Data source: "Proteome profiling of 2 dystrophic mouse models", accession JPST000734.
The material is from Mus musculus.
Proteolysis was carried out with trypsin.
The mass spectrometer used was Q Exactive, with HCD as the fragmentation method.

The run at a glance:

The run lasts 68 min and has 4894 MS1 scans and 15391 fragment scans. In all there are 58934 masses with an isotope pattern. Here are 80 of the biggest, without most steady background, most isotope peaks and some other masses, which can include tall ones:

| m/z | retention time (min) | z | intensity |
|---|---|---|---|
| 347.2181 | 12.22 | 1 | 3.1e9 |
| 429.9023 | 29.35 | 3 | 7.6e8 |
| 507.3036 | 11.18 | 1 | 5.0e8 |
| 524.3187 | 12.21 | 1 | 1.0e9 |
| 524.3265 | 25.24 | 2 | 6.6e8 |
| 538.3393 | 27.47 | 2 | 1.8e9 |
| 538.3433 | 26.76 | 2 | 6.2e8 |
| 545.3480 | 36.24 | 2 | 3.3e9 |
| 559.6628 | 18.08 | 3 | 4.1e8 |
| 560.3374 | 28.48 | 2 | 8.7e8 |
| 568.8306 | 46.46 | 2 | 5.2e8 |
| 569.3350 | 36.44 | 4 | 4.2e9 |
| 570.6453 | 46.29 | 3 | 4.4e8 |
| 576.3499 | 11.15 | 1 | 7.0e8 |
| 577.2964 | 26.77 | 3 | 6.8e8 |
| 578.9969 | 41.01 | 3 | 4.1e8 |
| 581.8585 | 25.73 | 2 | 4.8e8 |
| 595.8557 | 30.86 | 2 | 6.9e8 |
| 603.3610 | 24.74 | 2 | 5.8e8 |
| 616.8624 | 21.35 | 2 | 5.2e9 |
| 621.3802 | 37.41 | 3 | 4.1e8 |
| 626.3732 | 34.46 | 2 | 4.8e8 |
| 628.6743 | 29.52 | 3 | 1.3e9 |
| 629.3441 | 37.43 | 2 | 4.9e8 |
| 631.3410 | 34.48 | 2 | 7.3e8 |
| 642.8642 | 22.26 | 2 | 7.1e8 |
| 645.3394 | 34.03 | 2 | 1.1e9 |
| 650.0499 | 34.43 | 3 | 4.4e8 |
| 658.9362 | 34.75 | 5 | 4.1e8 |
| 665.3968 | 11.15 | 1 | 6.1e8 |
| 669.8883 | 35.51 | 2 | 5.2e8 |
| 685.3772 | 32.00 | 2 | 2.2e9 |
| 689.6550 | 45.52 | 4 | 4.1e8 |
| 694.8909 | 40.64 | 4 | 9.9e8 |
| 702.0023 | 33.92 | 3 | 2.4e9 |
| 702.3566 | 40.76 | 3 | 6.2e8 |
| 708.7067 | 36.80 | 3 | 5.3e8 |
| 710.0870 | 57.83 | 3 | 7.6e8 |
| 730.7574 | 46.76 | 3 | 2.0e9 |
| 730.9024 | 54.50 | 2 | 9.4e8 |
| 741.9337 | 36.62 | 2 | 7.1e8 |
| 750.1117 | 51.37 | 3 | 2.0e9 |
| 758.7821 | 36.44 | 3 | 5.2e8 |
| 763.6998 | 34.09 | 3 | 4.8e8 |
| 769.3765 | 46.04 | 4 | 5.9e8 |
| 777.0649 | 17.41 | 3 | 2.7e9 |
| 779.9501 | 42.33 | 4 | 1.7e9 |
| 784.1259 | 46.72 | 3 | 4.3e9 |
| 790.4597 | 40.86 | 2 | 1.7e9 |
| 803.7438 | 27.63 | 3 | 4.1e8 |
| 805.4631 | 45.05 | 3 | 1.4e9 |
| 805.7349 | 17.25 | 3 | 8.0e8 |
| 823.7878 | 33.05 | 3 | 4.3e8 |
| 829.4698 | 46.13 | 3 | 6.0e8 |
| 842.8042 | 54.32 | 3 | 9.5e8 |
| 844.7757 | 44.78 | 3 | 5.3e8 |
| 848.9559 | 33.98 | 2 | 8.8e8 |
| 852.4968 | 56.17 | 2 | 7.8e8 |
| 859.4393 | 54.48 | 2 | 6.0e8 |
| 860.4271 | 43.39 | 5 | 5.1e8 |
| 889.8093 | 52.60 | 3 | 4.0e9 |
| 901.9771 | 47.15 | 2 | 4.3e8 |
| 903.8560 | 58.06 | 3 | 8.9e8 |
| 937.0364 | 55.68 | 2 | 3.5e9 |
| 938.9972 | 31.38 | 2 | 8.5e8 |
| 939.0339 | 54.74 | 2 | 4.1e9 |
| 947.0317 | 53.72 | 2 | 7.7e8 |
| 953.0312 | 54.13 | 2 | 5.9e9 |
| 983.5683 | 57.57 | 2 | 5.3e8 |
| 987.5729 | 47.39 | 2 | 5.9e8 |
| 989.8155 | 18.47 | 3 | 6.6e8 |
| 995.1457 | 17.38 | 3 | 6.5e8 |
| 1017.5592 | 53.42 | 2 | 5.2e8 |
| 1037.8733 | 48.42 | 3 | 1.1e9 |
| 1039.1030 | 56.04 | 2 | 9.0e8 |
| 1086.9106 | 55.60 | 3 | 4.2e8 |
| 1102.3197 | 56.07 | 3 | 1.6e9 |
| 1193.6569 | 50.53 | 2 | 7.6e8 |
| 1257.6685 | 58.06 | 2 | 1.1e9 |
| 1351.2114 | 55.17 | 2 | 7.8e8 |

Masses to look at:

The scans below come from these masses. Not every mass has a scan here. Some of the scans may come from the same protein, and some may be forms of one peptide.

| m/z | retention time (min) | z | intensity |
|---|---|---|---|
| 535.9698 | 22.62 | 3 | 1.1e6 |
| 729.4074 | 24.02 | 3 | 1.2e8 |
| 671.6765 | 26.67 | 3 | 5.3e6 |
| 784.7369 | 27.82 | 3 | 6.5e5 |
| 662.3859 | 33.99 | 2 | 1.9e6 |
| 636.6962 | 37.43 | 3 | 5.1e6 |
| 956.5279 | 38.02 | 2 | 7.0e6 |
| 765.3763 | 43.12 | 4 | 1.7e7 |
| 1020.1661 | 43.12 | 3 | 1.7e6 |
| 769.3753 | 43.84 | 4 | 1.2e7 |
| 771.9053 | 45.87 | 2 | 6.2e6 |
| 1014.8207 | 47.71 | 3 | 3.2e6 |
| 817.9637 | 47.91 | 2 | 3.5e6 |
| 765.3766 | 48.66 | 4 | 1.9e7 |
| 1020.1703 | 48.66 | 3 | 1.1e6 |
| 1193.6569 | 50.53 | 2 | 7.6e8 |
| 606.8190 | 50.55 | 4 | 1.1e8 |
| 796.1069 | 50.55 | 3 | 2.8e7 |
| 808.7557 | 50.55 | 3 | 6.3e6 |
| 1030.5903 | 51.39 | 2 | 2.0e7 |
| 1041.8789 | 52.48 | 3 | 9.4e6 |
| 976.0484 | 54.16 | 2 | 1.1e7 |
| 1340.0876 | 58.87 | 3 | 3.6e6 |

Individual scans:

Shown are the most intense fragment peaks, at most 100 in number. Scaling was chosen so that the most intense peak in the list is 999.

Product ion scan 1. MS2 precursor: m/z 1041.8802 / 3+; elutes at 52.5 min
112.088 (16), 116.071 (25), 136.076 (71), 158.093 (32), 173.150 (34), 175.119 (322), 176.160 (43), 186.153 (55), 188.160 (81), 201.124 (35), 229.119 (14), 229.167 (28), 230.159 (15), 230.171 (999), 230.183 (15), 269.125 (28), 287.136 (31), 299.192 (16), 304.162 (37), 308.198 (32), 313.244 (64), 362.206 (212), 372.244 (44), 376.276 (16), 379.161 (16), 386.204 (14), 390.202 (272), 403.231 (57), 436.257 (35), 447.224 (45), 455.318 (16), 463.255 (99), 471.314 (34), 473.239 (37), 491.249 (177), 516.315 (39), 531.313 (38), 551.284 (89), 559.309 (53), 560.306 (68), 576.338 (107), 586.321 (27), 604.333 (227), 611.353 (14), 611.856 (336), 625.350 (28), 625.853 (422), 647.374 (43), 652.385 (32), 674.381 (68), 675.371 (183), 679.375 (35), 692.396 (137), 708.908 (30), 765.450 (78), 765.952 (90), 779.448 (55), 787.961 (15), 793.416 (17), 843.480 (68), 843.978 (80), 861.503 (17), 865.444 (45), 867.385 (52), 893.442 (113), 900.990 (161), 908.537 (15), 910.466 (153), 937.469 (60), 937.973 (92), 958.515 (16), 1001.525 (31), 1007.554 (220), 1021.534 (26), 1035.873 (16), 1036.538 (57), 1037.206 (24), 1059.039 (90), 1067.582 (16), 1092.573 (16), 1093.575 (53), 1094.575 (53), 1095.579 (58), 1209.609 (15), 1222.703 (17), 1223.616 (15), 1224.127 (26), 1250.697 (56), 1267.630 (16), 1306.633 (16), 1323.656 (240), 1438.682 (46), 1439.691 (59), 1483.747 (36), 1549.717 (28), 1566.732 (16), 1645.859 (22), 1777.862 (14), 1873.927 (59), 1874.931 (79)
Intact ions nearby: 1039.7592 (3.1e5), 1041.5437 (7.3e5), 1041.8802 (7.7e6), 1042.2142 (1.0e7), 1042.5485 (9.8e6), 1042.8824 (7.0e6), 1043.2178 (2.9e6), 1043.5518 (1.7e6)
Best match: (+229.16)-C(+57.02)TLAW(+31.99)K(+229.16)PPLQDGGSDITNYIVER
Assignment confidence: strong, 90%
Lower-ranked matches: none
Ions assigned:
112.09 → imm. R-NH3
136.08 → imm. Y
158.09 → y1-NH3
175.12 → y1
201.12 → internal-DI-CO
229.12 → internal-DI
230.17 → intact tag
287.14 → y2-NH3
304.16 → y2
308.20 → internal-PPL
362.21 → a1
379.16 → internal-TNY
386.20 → y3-NH3
390.20 → b1
403.23 → y3
436.26 → internal-PPLQ
455.32 → internal-K(+229.16)P
463.26 → a2
473.24 → b2-H2O
491.25 → b2
516.32 → y4
551.28 → internal-PPLQD
576.34 → a3
586.32 → b3-H2O
604.33 → b3
625.85 → b6++
647.37 → a4
674.38 → b7++
675.37 → b4
679.38 → y5
779.45 → b9++
793.42 → y6
843.48 → b10++
843.98 → b10++ M+1
865.44 → a5
893.44 → b5
900.99 → b11++
937.47 → y17++
937.97 → y17++ M+1
1001.53 → b14++
1007.55 → y8
1035.87 → prec-H2O+++
1059.04 → b15++
1209.61 → y10
1222.70 → a6
1250.70 → b6
1306.63 → y12-NH3
1323.66 → y12
1438.68 → y13
1439.69 → y13 M+1
1549.72 → y14-NH3
1566.73 → y14
1873.93 → y17
1874.93 → y17 M+1

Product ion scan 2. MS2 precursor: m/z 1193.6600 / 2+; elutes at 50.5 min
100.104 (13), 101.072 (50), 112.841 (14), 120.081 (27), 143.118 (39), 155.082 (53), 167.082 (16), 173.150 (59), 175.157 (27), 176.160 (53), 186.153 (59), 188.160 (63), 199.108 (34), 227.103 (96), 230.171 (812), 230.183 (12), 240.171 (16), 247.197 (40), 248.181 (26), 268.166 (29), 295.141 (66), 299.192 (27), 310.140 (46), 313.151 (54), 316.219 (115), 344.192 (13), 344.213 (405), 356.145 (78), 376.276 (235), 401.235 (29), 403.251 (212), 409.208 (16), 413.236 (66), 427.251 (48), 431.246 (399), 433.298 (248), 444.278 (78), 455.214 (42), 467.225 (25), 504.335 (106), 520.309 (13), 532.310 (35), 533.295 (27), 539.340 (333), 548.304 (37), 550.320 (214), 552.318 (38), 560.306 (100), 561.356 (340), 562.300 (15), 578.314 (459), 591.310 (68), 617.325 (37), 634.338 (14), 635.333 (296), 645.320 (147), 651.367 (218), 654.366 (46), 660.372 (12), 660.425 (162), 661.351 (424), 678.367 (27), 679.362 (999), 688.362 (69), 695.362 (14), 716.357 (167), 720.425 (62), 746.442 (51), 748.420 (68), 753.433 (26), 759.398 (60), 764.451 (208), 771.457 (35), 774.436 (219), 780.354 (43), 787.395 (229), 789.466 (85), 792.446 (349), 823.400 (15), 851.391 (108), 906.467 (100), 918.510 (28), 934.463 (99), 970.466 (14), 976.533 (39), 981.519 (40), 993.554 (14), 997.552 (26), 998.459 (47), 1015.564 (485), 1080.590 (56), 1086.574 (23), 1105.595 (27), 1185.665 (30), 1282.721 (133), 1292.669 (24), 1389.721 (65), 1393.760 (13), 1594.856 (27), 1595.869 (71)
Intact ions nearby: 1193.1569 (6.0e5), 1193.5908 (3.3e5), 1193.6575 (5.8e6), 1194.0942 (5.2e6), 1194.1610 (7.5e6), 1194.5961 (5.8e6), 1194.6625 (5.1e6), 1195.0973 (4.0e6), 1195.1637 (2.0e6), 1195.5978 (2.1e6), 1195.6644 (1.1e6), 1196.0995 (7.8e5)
Best match: (+229.16)-NSFTIPSQPGIPEEVGAGK(+229.16)
Assignment confidence: very strong, 99%
Lower-ranked matches: none
Ions assigned:
101.07 → imm. Q
120.08 → imm. F
155.08 → internal-PG
199.11 → internal-PE-CO
227.10 → internal-PE
230.17 → intact tag
268.17 → internal-PGI
295.14 → internal-PSQ-H2O
313.15 → internal-PSQ
316.22 → a1
344.21 → b1
356.15 → internal-PEE
376.28 → y1
403.25 → a2
413.24 → b2-H2O
431.25 → b2
433.30 → y2
455.21 → internal-PEEV
467.23 → internal-PSQPG
504.34 → y3
550.32 → a3
560.31 → b3-H2O
561.36 → y4
578.31 → b3
651.37 → a4
660.43 → y5
661.35 → b4-H2O
679.36 → b4
764.45 → a5
771.46 → y6-H2O
774.44 → b5-H2O
789.47 → y6
792.45 → b5
918.51 → y7
976.53 → b7
997.55 → y8-H2O
1015.56 → y8
1086.57 → b8-H2O
1185.67 → y10
1282.72 → y11
1393.76 → y12-NH3
1594.86 → y14

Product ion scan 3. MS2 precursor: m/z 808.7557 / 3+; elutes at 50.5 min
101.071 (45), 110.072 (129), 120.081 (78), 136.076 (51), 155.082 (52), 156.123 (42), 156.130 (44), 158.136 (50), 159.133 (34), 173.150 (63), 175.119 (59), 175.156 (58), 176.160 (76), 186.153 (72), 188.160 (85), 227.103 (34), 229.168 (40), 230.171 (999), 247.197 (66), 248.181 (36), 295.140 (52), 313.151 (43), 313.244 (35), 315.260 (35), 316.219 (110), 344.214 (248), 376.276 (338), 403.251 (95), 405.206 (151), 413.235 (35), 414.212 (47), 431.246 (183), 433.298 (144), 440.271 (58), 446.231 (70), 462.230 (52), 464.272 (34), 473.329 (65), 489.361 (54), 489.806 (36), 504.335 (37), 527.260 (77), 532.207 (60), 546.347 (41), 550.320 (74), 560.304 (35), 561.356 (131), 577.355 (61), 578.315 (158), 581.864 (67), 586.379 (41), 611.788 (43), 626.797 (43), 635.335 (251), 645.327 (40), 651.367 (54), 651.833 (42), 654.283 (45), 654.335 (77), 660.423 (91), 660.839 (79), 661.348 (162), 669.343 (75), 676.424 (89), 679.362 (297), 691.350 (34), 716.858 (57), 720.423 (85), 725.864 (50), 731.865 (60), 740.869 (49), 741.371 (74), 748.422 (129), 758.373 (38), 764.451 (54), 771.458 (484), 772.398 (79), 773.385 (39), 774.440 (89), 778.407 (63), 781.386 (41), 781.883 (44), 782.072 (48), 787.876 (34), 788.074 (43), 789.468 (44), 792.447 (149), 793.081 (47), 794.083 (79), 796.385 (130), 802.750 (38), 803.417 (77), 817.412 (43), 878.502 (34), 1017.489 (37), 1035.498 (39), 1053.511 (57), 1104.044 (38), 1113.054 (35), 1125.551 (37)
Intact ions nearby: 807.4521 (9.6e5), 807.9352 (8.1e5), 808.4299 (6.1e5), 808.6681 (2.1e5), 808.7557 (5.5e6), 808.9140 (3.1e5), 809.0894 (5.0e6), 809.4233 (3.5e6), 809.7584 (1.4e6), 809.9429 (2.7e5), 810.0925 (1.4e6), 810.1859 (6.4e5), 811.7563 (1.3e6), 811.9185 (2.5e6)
Compared with scan 2, the neutral mass is about 37.94 Da heavier. Shared peaks include that scan's b3, b4, b5, y1, y2, y3, y4 and y5. Moved by the same mass: scan 2's y8 to 1053.51.
Best match: (+229.16)-NSFTIPSQPGIPEEVGAGK(+229.16), carrying a calcium ion in place of two protons (+37.947 Da) at an undetermined site
Assignment confidence: strong, 90%
Lower-ranked matches: none
Ions assigned:
101.07 → imm. Q
120.08 → imm. F
230.17 → intact tag
295.14 → internal-PSQ-H2O
313.15 → internal-PSQ
316.22 → a1
344.21 → b1
376.28 → y1
403.25 → a2
405.21 → y6-H2O++
413.24 → b2-H2O
414.21 → y6++
431.25 → b2
433.30 → y2
504.34 → y3
527.26 → y8++
550.32 → a3
560.30 → b3-H2O
561.36 → y4
578.32 → b3
651.37 → a4
651.83 → y11-H2O++
660.42 → y5
660.84 → y11++
661.35 → b4-H2O
679.36 → b4
764.45 → a5
774.44 → b5-H2O
792.45 → b5
802.75 → prec-H2O+++
1035.50 → y8-H2O
1053.51 → y8

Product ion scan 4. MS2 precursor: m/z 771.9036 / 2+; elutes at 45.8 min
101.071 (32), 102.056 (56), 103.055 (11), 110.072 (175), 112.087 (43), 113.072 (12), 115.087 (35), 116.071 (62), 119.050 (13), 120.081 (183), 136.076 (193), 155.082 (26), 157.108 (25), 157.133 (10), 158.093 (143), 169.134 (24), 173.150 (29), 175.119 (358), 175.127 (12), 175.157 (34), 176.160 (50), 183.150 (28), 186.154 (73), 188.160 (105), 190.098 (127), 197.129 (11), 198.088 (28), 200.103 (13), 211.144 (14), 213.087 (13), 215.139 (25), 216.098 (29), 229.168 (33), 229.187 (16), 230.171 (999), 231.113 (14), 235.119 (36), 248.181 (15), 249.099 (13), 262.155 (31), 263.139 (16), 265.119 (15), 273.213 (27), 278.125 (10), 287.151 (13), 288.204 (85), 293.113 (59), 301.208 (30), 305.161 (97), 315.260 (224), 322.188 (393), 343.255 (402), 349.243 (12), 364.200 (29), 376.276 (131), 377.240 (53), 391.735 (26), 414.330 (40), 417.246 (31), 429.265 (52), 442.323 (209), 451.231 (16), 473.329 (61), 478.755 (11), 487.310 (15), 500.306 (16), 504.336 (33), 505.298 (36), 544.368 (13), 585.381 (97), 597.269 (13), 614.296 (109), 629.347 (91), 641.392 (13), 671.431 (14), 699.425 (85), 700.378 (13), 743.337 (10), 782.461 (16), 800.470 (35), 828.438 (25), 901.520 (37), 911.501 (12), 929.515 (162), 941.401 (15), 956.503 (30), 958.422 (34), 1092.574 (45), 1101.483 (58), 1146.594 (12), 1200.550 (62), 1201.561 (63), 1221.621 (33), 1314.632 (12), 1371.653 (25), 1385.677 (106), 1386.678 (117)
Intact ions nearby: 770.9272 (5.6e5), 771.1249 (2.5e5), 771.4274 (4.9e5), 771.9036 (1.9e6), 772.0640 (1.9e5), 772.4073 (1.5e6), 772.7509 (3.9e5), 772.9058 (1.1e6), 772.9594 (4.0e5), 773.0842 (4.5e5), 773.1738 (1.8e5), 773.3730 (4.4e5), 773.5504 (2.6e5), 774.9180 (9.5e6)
Best match: (+229.16)-LVE(+14.02)NTEYEFR
Assignment confidence: strong, 90%
Lower-ranked matches: none
Ions assigned:
102.06 → imm. E
112.09 → imm. R-NH3
120.08 → imm. F
136.08 → imm. Y
157.11 → y1-H2O
158.09 → y1-NH3
175.12 → y1
198.09 → internal-NT-H2O
216.10 → internal-NT
230.17 → intact tag
265.12 → internal-EY-CO
293.11 → internal-EY
305.16 → y2-NH3
315.26 → a1
322.19 → y2
343.26 → b1
414.33 → a2
442.32 → b2
451.23 → y3
585.38 → b3
597.27 → y4-NH3
614.30 → y4
671.43 → a4
699.43 → b4
743.34 → y5
782.46 → b5-H2O
800.47 → b5
901.52 → a6
911.50 → b6-H2O
929.52 → b6
941.40 → y7-NH3
958.42 → y7
1092.57 → b7
1101.48 → y8
1200.55 → y9
1201.56 → y9 M+1
1221.62 → b8

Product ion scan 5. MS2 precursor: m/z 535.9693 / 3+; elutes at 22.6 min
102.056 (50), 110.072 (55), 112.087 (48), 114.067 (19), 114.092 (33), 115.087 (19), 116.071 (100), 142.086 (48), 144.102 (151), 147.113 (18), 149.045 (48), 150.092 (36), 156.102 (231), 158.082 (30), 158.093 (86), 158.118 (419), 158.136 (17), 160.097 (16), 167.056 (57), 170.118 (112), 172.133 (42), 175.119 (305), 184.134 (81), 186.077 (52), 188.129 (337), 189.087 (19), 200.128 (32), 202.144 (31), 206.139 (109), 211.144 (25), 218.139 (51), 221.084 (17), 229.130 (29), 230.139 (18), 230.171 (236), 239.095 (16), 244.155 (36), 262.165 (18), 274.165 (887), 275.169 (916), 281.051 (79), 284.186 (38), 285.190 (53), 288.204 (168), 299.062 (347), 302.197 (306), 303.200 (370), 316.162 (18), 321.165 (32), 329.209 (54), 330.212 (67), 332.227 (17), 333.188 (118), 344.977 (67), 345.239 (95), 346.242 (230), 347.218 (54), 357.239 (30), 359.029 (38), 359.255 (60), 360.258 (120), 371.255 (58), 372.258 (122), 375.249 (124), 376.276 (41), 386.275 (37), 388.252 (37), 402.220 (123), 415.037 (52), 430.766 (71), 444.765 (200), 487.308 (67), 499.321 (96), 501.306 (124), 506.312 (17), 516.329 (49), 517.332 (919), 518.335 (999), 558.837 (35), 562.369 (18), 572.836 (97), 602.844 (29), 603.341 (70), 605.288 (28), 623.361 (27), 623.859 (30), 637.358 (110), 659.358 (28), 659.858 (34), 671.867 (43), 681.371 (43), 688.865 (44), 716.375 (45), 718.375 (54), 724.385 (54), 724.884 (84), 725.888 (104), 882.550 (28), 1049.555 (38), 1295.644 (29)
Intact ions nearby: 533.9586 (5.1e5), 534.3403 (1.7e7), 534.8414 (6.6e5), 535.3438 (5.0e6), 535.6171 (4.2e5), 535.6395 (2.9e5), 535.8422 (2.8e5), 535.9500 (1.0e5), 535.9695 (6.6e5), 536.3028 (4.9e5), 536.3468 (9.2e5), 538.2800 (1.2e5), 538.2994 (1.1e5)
Best match: (+229.16)-GDK(+229.16)EIE(+14.02)ESAR
Assignment confidence: very weak, 35%
Lower-ranked matches: none
Ions assigned:
102.06 → imm. E
112.09 → imm. R-NH3
158.09 → y1-NH3
175.12 → y1
229.13 → y2-NH3
230.17 → intact tag
316.16 → y3-NH3
333.19 → y3
402.22 → b2
444.77 → b4++
501.31 → b5++
572.84 → b6++
602.84 → y8++
605.29 → y5
637.36 → b7++
671.87 → b8-H2O++
718.38 → y6

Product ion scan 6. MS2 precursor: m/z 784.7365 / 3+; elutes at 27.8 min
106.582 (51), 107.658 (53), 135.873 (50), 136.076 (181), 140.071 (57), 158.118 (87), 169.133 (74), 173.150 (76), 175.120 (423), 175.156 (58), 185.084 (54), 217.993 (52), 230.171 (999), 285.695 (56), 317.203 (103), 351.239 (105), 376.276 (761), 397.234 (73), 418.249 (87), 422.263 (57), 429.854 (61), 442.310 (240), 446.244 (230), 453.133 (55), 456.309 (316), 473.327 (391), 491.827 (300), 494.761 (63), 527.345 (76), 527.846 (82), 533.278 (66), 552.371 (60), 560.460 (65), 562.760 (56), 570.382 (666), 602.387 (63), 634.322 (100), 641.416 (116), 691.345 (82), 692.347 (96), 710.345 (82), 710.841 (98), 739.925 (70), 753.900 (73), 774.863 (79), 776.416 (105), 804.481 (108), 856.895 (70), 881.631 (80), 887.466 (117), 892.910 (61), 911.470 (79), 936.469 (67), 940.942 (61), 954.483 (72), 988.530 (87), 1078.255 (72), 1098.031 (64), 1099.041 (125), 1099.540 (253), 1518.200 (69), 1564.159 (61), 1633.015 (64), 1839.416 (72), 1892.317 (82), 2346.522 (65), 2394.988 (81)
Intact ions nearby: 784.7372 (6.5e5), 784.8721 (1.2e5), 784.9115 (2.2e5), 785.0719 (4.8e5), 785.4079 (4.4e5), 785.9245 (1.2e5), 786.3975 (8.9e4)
Best match: (+229.16)-SESTGPVTC(+57.02)RDEYAPPK(+229.16)
Assignment confidence: very strong, 99%
Lower-ranked matches: none
Ions assigned:
136.08 → imm. Y
230.17 → intact tag
285.70 → y3++
317.20 → b1
376.28 → y1
418.25 → a2
446.24 → b2
473.33 → y2
533.28 → b3
552.37 → y3-H2O
570.38 → y3
634.32 → b4
641.42 → y4
691.35 → b5
710.35 → b11++
710.84 → b11++ M+1
774.86 → b12++
804.48 → y5
887.47 → b7

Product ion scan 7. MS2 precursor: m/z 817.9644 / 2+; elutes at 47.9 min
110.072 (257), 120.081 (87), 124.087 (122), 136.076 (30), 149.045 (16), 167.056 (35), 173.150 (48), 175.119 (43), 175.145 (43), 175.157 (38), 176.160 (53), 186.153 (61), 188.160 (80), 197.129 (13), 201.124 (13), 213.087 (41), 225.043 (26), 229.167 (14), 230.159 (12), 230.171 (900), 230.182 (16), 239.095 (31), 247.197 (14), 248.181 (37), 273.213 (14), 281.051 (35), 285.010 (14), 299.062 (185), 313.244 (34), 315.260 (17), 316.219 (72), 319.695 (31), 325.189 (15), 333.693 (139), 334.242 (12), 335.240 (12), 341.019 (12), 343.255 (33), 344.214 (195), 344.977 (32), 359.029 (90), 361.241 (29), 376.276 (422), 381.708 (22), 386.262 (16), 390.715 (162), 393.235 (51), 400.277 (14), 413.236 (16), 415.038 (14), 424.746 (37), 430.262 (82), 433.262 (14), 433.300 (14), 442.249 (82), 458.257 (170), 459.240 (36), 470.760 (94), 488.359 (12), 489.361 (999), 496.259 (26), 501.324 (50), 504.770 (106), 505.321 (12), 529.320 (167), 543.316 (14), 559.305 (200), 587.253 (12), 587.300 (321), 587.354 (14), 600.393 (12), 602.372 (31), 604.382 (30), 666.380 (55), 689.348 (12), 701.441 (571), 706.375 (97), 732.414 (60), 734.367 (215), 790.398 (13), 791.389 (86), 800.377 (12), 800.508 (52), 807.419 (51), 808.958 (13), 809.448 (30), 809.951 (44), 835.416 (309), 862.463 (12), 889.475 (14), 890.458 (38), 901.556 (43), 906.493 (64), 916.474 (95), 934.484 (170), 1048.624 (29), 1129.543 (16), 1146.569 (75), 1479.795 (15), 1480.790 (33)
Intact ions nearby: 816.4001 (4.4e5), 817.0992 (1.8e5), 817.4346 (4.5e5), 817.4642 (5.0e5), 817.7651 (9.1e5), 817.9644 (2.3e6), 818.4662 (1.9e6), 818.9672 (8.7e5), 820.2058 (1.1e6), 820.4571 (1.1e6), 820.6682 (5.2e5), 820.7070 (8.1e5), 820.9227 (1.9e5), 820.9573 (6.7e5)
Best match: (+229.16)-NNEFTVPDLK(+229.16)
Assignment confidence: very strong, 99%
Lower-ranked matches: none
Ions assigned:
120.08 → imm. F
197.13 → internal-VP
201.12 → internal-TV
213.09 → internal-PD
230.17 → intact tag
316.22 → a1
344.21 → b1
376.28 → y1
430.26 → a2
458.26 → b2
489.36 → y2
559.31 → a3
587.30 → b3
604.38 → y3
701.44 → y4
706.38 → a4
734.37 → b4
800.51 → y5
807.42 → a5
808.96 → prec-H2O++
809.45 → prec-NH3++
809.95 → prec-NH3++ M+1
835.42 → b5
901.56 → y6
906.49 → a6
916.47 → b6-H2O
934.48 → b6
1048.62 → y7
1129.54 → b8-NH3
1146.57 → b8

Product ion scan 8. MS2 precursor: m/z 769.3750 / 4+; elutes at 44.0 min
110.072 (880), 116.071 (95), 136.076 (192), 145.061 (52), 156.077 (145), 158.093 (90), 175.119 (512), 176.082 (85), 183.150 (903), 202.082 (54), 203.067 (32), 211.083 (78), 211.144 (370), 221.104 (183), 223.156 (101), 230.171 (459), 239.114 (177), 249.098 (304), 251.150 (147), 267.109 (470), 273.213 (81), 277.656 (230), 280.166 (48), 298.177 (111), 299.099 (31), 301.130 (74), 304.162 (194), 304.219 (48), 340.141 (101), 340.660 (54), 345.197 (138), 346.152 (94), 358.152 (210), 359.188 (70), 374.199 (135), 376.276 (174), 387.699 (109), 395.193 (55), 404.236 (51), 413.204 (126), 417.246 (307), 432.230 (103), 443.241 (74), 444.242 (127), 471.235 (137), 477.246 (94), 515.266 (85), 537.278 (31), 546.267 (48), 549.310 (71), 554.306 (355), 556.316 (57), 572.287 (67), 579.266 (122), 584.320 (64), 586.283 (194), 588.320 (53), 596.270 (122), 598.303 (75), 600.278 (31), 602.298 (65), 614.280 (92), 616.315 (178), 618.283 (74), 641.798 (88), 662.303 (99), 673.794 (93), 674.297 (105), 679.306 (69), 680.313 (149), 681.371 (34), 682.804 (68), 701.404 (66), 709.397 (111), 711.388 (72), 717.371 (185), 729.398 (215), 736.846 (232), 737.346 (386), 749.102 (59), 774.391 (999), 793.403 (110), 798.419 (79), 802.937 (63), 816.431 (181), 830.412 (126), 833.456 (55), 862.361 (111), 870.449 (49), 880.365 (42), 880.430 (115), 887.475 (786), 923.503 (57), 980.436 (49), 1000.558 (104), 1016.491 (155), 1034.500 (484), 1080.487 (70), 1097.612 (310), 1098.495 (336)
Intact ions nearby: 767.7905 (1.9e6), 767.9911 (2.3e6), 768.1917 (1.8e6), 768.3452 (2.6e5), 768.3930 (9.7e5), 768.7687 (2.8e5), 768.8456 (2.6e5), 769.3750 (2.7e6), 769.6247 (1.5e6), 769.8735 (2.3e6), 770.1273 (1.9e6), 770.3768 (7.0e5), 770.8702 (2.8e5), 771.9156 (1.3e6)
Best match: (+229.16)-DSM(+15.99)TISW(+31.99)HEPLSDGGSPILGYHIER
Assignment confidence: strong, 90%
Lower-ranked matches: none
Ions assigned:
110.07 → imm. H
136.08 → imm. Y
145.06 → internal-GS
158.09 → y1-NH3
175.12 → y1
183.15 → internal-PL-CO
202.08 → internal-GGS
203.07 → internal-SD
211.14 → internal-PL
223.16 → internal-HI-CO
230.17 → intact tag
239.11 → internal-HE-CO
249.10 → internal-HE-H2O
251.15 → internal-HI
267.11 → internal-HE
277.66 → y4++
280.17 → internal-PLS-H2O
298.18 → internal-PLS
301.13 → internal-YH
304.16 → y2
345.20 → b1
358.15 → internal-GYH
359.19 → y5++
387.70 → y6++
404.24 → a2
413.20 → internal-PLSD
417.25 → y3
432.23 → b2
444.24 → y7++
471.24 → internal-LGYH
477.25 → internal-HEPL
515.27 → b3-CH4SO
537.28 → y4-NH3
549.31 → y9++
554.31 → y4
579.27 → b3
616.32 → b4-CH4SO
618.28 → b8++
662.30 → b4-H2O
673.79 → b9-H2O++
674.30 → b9-H2O++ M+1
680.31 → b4
681.37 → internal-PILGYH
682.80 → b9++
717.37 → y5
729.40 → b5-CH4SO
774.39 → y6
793.40 → b5
798.42 → y15-H2O++
816.43 → b6-CH4SO
870.45 → y7-NH3
880.43 → b6
887.48 → y7
980.44 → b16-H2O++
1000.56 → y8
1034.50 → b7-CH4SO
1080.49 → b7-H2O
1097.61 → y9
1098.50 → b7

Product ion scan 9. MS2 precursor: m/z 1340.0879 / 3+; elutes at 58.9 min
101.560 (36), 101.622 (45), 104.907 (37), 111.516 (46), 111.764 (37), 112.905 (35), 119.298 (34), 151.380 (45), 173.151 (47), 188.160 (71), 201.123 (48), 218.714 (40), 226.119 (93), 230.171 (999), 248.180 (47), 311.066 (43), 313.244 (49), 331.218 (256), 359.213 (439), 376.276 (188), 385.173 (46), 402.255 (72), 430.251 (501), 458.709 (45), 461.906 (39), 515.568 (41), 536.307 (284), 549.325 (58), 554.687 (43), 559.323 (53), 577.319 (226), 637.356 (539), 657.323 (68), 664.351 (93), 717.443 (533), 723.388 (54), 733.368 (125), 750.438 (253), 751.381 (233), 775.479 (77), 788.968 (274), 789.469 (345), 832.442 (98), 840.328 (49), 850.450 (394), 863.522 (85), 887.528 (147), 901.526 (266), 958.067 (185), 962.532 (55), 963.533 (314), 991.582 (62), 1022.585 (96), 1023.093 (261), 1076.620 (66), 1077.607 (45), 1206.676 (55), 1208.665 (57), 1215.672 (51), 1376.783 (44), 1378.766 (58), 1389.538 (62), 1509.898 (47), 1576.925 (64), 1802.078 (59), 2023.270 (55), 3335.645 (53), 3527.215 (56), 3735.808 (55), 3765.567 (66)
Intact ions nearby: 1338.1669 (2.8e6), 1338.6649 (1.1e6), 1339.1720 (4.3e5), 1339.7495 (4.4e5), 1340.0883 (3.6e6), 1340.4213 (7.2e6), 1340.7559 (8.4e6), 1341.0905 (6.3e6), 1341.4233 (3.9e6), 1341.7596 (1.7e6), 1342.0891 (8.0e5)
Best match: (+229.16)-EAFSSVIIK(+229.16)E(+14.02)PQIEPTADLTGITNQLITC(+57.02)K(+229.16)
Assignment confidence: strong, 90%
Lower-ranked matches: none
Ions assigned:
226.12 → internal-PQ
230.17 → intact tag
331.22 → a1
359.21 → b1
376.28 → y1
385.17 → internal-PTAD
402.26 → a2
430.25 → b2
536.31 → y2
549.33 → a3
577.32 → b3
637.36 → y3
664.35 → b4
717.44 → b9++
723.39 → a5
733.37 → b5-H2O
750.44 → y4
751.38 → b5
788.97 → b10++
789.47 → b10++ M+1
832.44 → b6-H2O
850.45 → b6
863.52 → y5
901.53 → b12++
958.07 → b13++
963.53 → b7
991.58 → y6
1022.59 → b14++
1076.62 → b8
1206.68 → y8
1376.78 → y10
1576.93 → b10

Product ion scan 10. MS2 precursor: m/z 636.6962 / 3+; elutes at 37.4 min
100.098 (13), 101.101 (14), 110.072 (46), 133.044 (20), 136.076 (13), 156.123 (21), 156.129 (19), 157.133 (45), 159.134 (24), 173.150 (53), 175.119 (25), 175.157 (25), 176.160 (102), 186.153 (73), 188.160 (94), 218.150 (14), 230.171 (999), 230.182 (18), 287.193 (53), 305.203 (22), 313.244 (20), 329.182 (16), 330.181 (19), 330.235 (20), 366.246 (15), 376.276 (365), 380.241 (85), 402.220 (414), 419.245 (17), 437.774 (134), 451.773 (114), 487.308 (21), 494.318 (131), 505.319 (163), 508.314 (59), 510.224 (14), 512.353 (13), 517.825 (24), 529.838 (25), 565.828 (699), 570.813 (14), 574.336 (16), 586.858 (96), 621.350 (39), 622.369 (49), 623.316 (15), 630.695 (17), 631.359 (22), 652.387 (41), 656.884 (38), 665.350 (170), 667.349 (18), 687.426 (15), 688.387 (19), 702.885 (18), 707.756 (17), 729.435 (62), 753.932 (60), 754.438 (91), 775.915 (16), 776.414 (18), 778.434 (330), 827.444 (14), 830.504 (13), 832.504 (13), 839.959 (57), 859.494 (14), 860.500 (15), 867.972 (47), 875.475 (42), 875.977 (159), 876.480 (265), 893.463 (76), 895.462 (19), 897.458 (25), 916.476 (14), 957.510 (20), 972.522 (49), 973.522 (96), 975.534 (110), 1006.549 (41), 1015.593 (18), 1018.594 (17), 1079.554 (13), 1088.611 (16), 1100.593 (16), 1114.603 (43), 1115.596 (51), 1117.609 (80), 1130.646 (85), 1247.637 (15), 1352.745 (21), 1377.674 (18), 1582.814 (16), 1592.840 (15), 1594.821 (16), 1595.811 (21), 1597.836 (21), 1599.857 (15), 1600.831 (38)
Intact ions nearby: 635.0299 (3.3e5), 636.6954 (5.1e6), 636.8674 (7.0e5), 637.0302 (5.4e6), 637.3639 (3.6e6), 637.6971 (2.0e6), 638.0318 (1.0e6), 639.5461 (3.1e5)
Best match: (+229.16)-GDK(+229.16)E(+14.02)LDLC(+57.02)EK(+229.16)
Assignment confidence: strong, 90%
Lower-ranked matches: none
Ions assigned:
133.04 → imm. C(cam)
230.17 → intact tag
287.19 → b1
376.28 → y1
380.24 → b3++
402.22 → b2
451.77 → b4++
487.31 → y2-H2O
505.32 → y2
508.31 → b5++
565.83 → b6++
622.37 → b7++
630.70 → prec-H2O+++
665.35 → y3
729.44 → internal-DK(+229.16)E(+14.02)L
753.93 → y8++
754.44 → y8++ M+1
778.43 → y4
893.46 → y5
1006.55 → y6
1130.65 → b6

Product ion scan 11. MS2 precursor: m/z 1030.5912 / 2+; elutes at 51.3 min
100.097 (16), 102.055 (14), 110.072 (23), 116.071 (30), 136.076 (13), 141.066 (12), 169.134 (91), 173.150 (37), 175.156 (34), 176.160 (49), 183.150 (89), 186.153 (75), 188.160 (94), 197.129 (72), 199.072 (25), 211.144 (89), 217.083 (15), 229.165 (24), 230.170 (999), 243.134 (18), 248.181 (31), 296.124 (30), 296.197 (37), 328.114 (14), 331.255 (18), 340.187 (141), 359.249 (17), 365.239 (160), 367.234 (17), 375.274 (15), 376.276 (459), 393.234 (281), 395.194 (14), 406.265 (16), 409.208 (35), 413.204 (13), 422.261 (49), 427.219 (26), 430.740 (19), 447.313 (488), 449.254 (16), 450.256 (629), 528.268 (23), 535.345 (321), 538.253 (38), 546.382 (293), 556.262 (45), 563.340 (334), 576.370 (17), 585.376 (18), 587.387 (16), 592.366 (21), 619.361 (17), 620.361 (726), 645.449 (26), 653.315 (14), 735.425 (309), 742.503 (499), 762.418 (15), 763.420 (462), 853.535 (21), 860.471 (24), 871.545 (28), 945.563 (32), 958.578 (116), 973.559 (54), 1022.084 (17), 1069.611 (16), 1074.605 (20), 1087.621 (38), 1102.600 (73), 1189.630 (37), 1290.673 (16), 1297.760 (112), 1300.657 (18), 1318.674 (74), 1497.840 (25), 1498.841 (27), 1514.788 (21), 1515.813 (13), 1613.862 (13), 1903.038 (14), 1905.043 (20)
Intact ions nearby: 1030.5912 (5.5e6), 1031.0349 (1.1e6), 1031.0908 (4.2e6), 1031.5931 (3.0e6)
Best match: (+229.16)-YGIGE(+14.02)PLESEPVVAK(+229.16)
Assignment confidence: strong, 90%
Lower-ranked matches: none
Ions assigned:
102.06 → imm. E
136.08 → imm. Y
169.13 → internal-PV-CO
183.15 → internal-PL-CO
197.13 → internal-PV
199.07 → internal-ES-H2O
211.14 → internal-PL
217.08 → internal-ES
230.17 → intact tag
243.13 → internal-LE
296.20 → internal-PVV
340.19 → internal-PLE
359.25 → y1-NH3
365.24 → a1
367.23 → internal-PVVA
376.28 → y1
393.23 → b1
413.20 → internal-SEPV
422.26 → a2
427.22 → internal-PLES
447.31 → y2
450.26 → b2
535.35 → a3
546.38 → y3
556.26 → internal-PLESE
563.34 → b3
592.37 → a4
620.36 → b4
645.45 → y4
653.32 → internal-PLESEP
735.43 → a5
742.50 → y5
763.42 → b5
853.54 → y6-H2O
860.47 → b6
871.55 → y6
945.56 → a7
958.58 → y7
973.56 → b7
1022.08 → prec-NH3++
1069.61 → y8-H2O
1074.61 → a8
1087.62 → y8
1102.60 → b8
1189.63 → b9
1290.67 → a10
1297.76 → y10
1300.66 → b10-H2O
1318.67 → b10
1497.84 → y12
1498.84 → y12 M+1
1514.79 → b12
1613.86 → b13

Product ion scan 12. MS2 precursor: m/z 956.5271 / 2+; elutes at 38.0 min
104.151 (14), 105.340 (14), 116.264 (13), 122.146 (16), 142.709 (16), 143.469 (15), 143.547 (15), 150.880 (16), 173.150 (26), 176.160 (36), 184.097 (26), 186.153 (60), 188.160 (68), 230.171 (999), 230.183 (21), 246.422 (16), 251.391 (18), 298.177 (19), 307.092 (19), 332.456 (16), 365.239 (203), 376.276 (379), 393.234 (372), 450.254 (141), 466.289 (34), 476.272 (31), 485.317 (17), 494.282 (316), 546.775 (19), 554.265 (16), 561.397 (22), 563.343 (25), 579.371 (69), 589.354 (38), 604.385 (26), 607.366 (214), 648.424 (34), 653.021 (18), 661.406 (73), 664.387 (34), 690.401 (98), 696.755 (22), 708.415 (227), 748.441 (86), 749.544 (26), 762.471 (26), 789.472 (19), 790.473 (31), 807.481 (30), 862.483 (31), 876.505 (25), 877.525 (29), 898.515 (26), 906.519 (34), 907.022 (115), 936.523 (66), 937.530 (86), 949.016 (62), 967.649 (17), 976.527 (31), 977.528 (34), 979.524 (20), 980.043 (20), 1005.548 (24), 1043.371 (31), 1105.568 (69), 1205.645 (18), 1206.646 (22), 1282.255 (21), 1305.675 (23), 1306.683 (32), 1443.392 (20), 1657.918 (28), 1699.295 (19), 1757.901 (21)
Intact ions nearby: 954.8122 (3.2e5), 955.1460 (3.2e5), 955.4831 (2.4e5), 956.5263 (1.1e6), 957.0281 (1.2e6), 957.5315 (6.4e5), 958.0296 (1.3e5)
Best match: (+229.16)-YTLTVENNSGK(+100.02)K(+229.16)
Assignment confidence: strong, 90%
Lower-ranked matches: none
Ions assigned:
230.17 → intact tag
365.24 → a1
376.28 → y1
393.23 → b1
466.29 → a2
476.27 → b2-H2O
494.28 → b2
579.37 → a3
589.35 → b3-H2O
604.39 → y2
607.37 → b3
661.41 → y3
690.40 → b4-H2O
708.42 → b4
748.44 → y4
789.47 → b5-H2O
807.48 → b5
862.48 → y5
936.52 → b6
976.53 → y6
977.53 → y6 M+1
1105.57 → y7
1305.68 → y9
1306.68 → y9 M+1

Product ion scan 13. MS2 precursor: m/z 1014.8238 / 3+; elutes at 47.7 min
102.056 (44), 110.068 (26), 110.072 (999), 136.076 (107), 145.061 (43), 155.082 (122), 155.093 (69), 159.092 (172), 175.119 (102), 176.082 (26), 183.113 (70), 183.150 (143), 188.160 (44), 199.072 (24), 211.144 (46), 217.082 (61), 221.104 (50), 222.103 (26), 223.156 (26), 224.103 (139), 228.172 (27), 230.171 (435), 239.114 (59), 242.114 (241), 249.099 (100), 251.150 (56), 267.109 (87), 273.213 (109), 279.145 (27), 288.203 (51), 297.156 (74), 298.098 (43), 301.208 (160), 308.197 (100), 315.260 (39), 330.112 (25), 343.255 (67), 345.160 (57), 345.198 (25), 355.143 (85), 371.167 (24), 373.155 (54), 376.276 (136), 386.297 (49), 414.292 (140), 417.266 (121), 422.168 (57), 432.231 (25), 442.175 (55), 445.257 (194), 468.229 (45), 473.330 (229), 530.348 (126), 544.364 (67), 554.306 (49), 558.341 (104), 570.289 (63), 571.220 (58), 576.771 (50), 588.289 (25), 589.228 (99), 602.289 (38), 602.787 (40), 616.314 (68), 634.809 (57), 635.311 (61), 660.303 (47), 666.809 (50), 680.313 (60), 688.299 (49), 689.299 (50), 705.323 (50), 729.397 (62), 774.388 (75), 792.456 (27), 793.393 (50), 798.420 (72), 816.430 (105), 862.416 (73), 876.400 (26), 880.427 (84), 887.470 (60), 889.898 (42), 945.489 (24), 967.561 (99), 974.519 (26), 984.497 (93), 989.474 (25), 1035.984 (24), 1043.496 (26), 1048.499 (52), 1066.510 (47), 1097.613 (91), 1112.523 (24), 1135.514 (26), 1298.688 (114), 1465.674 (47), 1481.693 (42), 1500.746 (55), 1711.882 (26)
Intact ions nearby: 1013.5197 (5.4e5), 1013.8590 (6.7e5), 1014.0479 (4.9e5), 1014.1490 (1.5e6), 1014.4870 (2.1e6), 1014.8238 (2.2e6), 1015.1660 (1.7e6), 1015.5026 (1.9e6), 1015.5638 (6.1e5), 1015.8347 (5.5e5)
Relative to scan 8, the neutral mass is about 32.02 Da lighter. Recurring here: scan 8's b4, b5, b6, y1, y4, y6, y7 and y9. Shifted by that mass, divided by the ion's charge: that scan's b9++ to 666.81.
Best match: (+229.16)-DSM(+15.99)TISWHEPLSDGGSPILGYHIER
Assignment confidence: strong, 90%
Lower-ranked matches: none
Ions assigned:
102.06 → imm. E
110.07 → imm. H
136.08 → imm. Y
159.09 → imm. W
175.12 → y1
224.10 → internal-GSP-H2O
230.17 → intact tag
242.11 → internal-GSP
345.20 → b1
432.23 → b2
554.31 → y4
602.29 → b8++
602.79 → b8++ M+1
616.31 → b4-CH4SO
666.81 → b9++
680.31 → b4
729.40 → b5-CH4SO
774.39 → y6
793.39 → b5
798.42 → y15-H2O++
816.43 → b6-CH4SO
862.42 → b6-H2O
880.43 → b6
887.47 → y7
1048.50 → b7-H2O
1066.51 → b7
1097.61 → y9
1298.69 → y12
1500.75 → y14

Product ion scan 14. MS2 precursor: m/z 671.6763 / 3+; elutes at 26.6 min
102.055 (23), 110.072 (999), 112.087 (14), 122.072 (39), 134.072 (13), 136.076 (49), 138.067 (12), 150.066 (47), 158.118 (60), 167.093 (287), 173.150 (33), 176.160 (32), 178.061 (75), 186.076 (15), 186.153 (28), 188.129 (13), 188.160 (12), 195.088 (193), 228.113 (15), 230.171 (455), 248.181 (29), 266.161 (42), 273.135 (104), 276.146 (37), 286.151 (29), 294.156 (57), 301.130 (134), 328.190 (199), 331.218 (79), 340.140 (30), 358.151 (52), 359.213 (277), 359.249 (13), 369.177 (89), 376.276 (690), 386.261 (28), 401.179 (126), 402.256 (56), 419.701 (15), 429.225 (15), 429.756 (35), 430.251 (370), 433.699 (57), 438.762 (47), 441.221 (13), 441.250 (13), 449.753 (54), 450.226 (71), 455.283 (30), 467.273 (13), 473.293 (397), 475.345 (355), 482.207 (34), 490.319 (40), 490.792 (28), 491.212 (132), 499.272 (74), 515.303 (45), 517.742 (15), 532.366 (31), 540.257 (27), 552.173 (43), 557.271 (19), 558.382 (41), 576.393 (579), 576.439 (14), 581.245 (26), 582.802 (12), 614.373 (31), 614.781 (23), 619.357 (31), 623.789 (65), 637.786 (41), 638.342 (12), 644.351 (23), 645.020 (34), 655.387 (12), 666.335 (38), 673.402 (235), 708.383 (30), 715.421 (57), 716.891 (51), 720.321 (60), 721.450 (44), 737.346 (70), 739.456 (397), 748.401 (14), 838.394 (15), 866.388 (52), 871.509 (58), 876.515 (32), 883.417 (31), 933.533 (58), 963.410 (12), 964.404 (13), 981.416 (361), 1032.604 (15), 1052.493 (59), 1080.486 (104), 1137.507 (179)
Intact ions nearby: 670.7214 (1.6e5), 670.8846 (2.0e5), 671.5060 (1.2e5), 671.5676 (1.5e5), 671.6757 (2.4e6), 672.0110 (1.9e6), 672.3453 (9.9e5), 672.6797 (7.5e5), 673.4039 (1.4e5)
Best match: (+229.16)-EAC(+47.98)REDVGHYTVK(+229.16)
Assignment confidence: strong, 90%
Lower-ranked matches: none
Ions assigned:
102.06 → imm. E
110.07 → imm. H
112.09 → imm. R-NH3
136.08 → imm. Y
167.09 → internal-GH-CO
195.09 → internal-GH
230.17 → intact tag
273.14 → internal-HY-CO
286.15 → internal-RE
294.16 → internal-VGH
301.13 → internal-HY
331.22 → a1
358.15 → internal-GHY
359.21 → b1
359.25 → y1-NH3
369.18 → b4++
376.28 → y1
401.18 → internal-RED
402.26 → a2
429.76 → y5-H2O++
430.25 → b2
433.70 → b5++
438.76 → y5++
467.27 → y6++
475.35 → y2
482.21 → b6-H2O++
491.21 → b6++
552.17 → internal-C(+47.98)RED
558.38 → y3-H2O
576.39 → y3
581.25 → b3
637.79 → b9++
708.38 → y10-NH3++
716.89 → y10++
720.32 → b4-NH3
721.45 → y4-H2O
737.35 → b4
739.46 → y4
838.39 → a5
866.39 → b5
876.52 → y5
933.53 → y6
963.41 → b6-H2O
981.42 → b6
1032.60 → y7
1052.49 → a7
1080.49 → b7
1137.51 → b8

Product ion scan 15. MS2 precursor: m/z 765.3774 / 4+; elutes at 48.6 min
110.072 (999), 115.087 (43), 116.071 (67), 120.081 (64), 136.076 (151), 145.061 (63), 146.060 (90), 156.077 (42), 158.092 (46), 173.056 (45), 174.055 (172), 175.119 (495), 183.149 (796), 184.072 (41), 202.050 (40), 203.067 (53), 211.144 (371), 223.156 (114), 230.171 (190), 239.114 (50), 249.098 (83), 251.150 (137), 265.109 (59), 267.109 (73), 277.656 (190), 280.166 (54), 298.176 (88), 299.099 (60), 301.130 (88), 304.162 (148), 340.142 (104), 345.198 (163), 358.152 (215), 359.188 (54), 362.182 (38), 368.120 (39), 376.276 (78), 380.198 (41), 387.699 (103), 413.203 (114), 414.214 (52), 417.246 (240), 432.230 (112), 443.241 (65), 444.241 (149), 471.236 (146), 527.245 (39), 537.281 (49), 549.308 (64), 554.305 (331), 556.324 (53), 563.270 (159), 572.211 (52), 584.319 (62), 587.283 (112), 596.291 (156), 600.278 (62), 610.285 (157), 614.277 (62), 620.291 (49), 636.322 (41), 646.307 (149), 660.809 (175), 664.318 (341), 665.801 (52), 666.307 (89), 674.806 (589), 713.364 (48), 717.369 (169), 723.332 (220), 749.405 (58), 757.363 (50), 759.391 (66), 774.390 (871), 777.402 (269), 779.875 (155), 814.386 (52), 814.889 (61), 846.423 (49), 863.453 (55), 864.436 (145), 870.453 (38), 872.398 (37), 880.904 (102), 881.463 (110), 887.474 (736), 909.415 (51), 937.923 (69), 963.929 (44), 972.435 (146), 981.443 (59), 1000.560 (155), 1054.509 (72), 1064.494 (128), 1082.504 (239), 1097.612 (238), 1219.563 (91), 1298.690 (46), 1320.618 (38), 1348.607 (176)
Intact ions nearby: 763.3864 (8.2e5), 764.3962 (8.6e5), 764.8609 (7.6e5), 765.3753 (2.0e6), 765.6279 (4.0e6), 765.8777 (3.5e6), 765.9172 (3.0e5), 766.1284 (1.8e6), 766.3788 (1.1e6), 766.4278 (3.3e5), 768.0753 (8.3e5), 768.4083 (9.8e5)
Relative to scan 8, this peptide measures about 15.99 Da lighter. The peaks in common include scan 8's y5++, y6, y6++, y7, y7++, y8, y9 and y9++. Moved by the same mass: that scan's b3 to 563.27, b4 to 664.32, b5 to 777.40, b6 to 864.44, b7 to 1082.50.
Best match: (+229.16)-DSMTISW(+31.99)HEPLSDGGSPILGYHIER
Assignment confidence: strong, 90%
Lower-ranked matches: none
Ions assigned:
110.07 → imm. H
136.08 → imm. Y
145.06 → internal-GS
158.09 → y1-NH3
173.06 → internal-DG
175.12 → y1
183.15 → internal-PL-CO
203.07 → internal-SD
211.14 → internal-PL
223.16 → internal-HI-CO
230.17 → intact tag
239.11 → internal-HE-CO
249.10 → internal-HE-H2O
251.15 → internal-HI
267.11 → internal-HE
277.66 → y4++
280.17 → internal-PLS-H2O
298.18 → internal-PLS
301.13 → internal-YH
304.16 → y2
345.20 → b1
358.15 → internal-GYH
359.19 → y5++
387.70 → y6++
413.20 → internal-PLSD
414.21 → internal-YHI
417.25 → y3
432.23 → b2
444.24 → y7++
471.24 → internal-LGYH
527.25 → internal-PLSDGG
537.28 → y4-NH3
549.31 → y9++
554.31 → y4
563.27 → b3
572.21 → internal-SW(+31.99)HE
610.29 → b8++
636.32 → a4
646.31 → b4-H2O
664.32 → b4
665.80 → b9-H2O++
674.81 → b9++
717.37 → y5
723.33 → b10++
749.41 → a5
757.36 → y6-NH3
759.39 → b5-H2O
774.39 → y6
777.40 → b5
779.88 → b11++
814.39 → b12-H2O++
814.89 → b12-H2O++ M+1
846.42 → b6-H2O
864.44 → b6
870.45 → y7-NH3
880.90 → b13++
887.47 → y7
909.42 → b14++
937.92 → b15++
972.44 → b16-H2O++
981.44 → b16++
1000.56 → y8
1054.51 → a7
1064.49 → b7-H2O
1082.50 → b7
1097.61 → y9
1219.56 → b8
1298.69 → y12
1320.62 → a9
1348.61 → b9

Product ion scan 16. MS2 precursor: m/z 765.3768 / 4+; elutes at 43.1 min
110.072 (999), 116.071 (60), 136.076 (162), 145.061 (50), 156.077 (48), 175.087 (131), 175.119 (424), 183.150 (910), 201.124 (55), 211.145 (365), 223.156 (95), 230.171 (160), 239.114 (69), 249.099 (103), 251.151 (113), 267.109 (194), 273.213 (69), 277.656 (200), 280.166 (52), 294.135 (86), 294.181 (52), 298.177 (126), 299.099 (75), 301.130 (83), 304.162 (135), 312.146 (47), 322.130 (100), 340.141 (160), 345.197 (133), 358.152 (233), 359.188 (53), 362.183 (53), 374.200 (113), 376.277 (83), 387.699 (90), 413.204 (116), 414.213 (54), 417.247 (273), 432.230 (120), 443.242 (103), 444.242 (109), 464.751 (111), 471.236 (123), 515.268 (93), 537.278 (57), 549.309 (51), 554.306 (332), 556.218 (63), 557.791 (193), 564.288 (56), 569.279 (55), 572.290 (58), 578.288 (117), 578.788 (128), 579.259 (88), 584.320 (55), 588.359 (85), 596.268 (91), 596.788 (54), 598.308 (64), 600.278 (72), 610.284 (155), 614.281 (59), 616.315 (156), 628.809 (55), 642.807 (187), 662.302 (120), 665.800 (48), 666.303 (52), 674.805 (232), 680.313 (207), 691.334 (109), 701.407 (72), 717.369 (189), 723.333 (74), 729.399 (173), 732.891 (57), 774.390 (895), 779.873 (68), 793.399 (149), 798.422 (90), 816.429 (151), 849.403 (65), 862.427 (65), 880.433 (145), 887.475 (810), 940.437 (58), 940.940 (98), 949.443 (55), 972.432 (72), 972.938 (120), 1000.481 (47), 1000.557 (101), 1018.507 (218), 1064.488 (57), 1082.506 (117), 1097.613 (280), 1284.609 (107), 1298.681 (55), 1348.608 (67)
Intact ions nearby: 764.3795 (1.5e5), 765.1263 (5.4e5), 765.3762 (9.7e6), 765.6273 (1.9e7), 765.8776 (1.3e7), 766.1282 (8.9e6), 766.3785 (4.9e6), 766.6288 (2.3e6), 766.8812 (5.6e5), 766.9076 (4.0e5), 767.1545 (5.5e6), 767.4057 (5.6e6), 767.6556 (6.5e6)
Compared with scan 13, this peptide measures about 16.03 Da heavier. Recurring here: that scan's b5, b6, y1, y4, y6, y7, y9 and y12.
Best match: (+229.16)-DSM(+15.99)TISW(+15.99)HEPLSDGGSPILGYHIER
Assignment confidence: strong, 90%
Lower-ranked matches: none
Ions assigned:
110.07 → imm. H
136.08 → imm. Y
145.06 → internal-GS
175.12 → y1
183.15 → internal-PL-CO
201.12 → internal-IS
211.15 → internal-PL
223.16 → internal-HI-CO
230.17 → intact tag
239.11 → internal-HE-CO
249.10 → internal-HE-H2O
251.15 → internal-HI
267.11 → internal-HE
277.66 → y4++
280.17 → internal-PLS-H2O
298.18 → internal-PLS
301.13 → internal-YH
304.16 → y2
312.15 → internal-W(+15.99)H-CO
340.14 → internal-W(+15.99)H
345.20 → b1
358.15 → internal-GYH
359.19 → y5++
387.70 → y6++
413.20 → internal-PLSD
414.21 → internal-YHI
417.25 → y3
432.23 → b2
444.24 → y7++
471.24 → internal-LGYH
515.27 → b3-CH4SO
537.28 → y4-NH3
549.31 → y9++
554.31 → y4
556.22 → internal-SW(+15.99)HE
610.28 → b8++
616.32 → b4-CH4SO
662.30 → b4-H2O
665.80 → b9-H2O++
666.30 → b9-H2O++ M+1
674.81 → b9++
680.31 → b4
717.37 → y5
723.33 → b10++
729.40 → b5-CH4SO
774.39 → y6
779.87 → b11++
793.40 → b5
816.43 → b6-CH4SO
862.43 → b6-H2O
880.43 → b6
887.48 → y7
972.43 → b16-H2O++
972.94 → b16-H2O++ M+1
1000.56 → y8
1018.51 → b7-CH4SO
1064.49 → b7-H2O
1082.51 → b7
1097.61 → y9
1284.61 → b9-CH4SO
1298.68 → y12
1348.61 → b9

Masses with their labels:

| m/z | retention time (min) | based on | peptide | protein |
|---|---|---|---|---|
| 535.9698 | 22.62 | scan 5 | (+229.16)-GDK(+229.16)EIE(+14.02)ESAR (only a guess) | Ttn, if the peptide is right |
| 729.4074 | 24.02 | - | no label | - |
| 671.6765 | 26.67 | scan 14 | (+229.16)-EAC(+47.98)REDVGHYTVK(+229.16) | Ttn |
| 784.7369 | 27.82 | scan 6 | (+229.16)-SESTGPVTC(+57.02)RDEYAPPK(+229.16) | Ttn |
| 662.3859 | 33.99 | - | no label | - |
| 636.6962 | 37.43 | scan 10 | (+229.16)-GDK(+229.16)E(+14.02)LDLC(+57.02)EK(+229.16) | Ttn |
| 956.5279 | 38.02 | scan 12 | (+229.16)-YTLTVENNSGK(+100.02)K(+229.16) | Ttn |
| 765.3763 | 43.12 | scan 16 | (+229.16)-DSM(+15.99)TISW(+15.99)HEPLSDGGSPILGYHIER | Ttn |
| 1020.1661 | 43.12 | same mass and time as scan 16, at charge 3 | (+229.16)-DSM(+15.99)TISW(+15.99)HEPLSDGGSPILGYHIER | Ttn |
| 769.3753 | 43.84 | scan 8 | (+229.16)-DSM(+15.99)TISW(+31.99)HEPLSDGGSPILGYHIER | Ttn |
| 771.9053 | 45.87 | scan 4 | (+229.16)-LVE(+14.02)NTEYEFR | Ttn |
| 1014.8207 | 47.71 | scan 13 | (+229.16)-DSM(+15.99)TISWHEPLSDGGSPILGYHIER | Ttn |
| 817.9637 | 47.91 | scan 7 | (+229.16)-NNEFTVPDLK(+229.16) | Ttn |
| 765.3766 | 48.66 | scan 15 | (+229.16)-DSMTISW(+31.99)HEPLSDGGSPILGYHIER | Ttn |
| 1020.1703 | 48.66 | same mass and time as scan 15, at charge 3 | (+229.16)-DSMTISW(+31.99)HEPLSDGGSPILGYHIER | Ttn |
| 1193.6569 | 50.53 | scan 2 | (+229.16)-NSFTIPSQPGIPEEVGAGK(+229.16) | Ttn |
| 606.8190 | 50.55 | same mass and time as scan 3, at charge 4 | (+229.16)-NSFTIPSQPGIPEEVGAGK(+229.16) + a calcium ion in place of two protons (+37.947 Da) (site open) | Ttn |
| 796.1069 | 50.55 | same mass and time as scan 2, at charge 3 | (+229.16)-NSFTIPSQPGIPEEVGAGK(+229.16) | Ttn |
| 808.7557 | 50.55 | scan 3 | (+229.16)-NSFTIPSQPGIPEEVGAGK(+229.16) and a calcium ion in place of two protons (+37.947 Da), position not fixed by the fragments | Ttn |
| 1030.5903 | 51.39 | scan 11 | (+229.16)-YGIGE(+14.02)PLESEPVVAK(+229.16) | Ttn |
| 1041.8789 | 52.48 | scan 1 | (+229.16)-C(+57.02)TLAW(+31.99)K(+229.16)PPLQDGGSDITNYIVER | Ttn |
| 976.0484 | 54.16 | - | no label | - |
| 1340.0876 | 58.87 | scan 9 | (+229.16)-EAFSSVIIK(+229.16)E(+14.02)PQIEPTADLTGITNQLITC(+57.02)K(+229.16) | Ttn |

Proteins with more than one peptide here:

- Scans 1, 2, 3, 4, 6, 7, 8, 9, 10, 11, 12, 13, 14, 15 and 16: 11 peptides of Titin (Ttn, A2ASS6). These scans cover residues 23062-23086, 23998-24010, 24443-24465, 28835-28849, 30215-30226, 30397-30406, 30420-30449, 30818-30834, 30873-30882, 31024-31042 and 31188-31197 of its 35213 residues. Scan 5 may belong here too.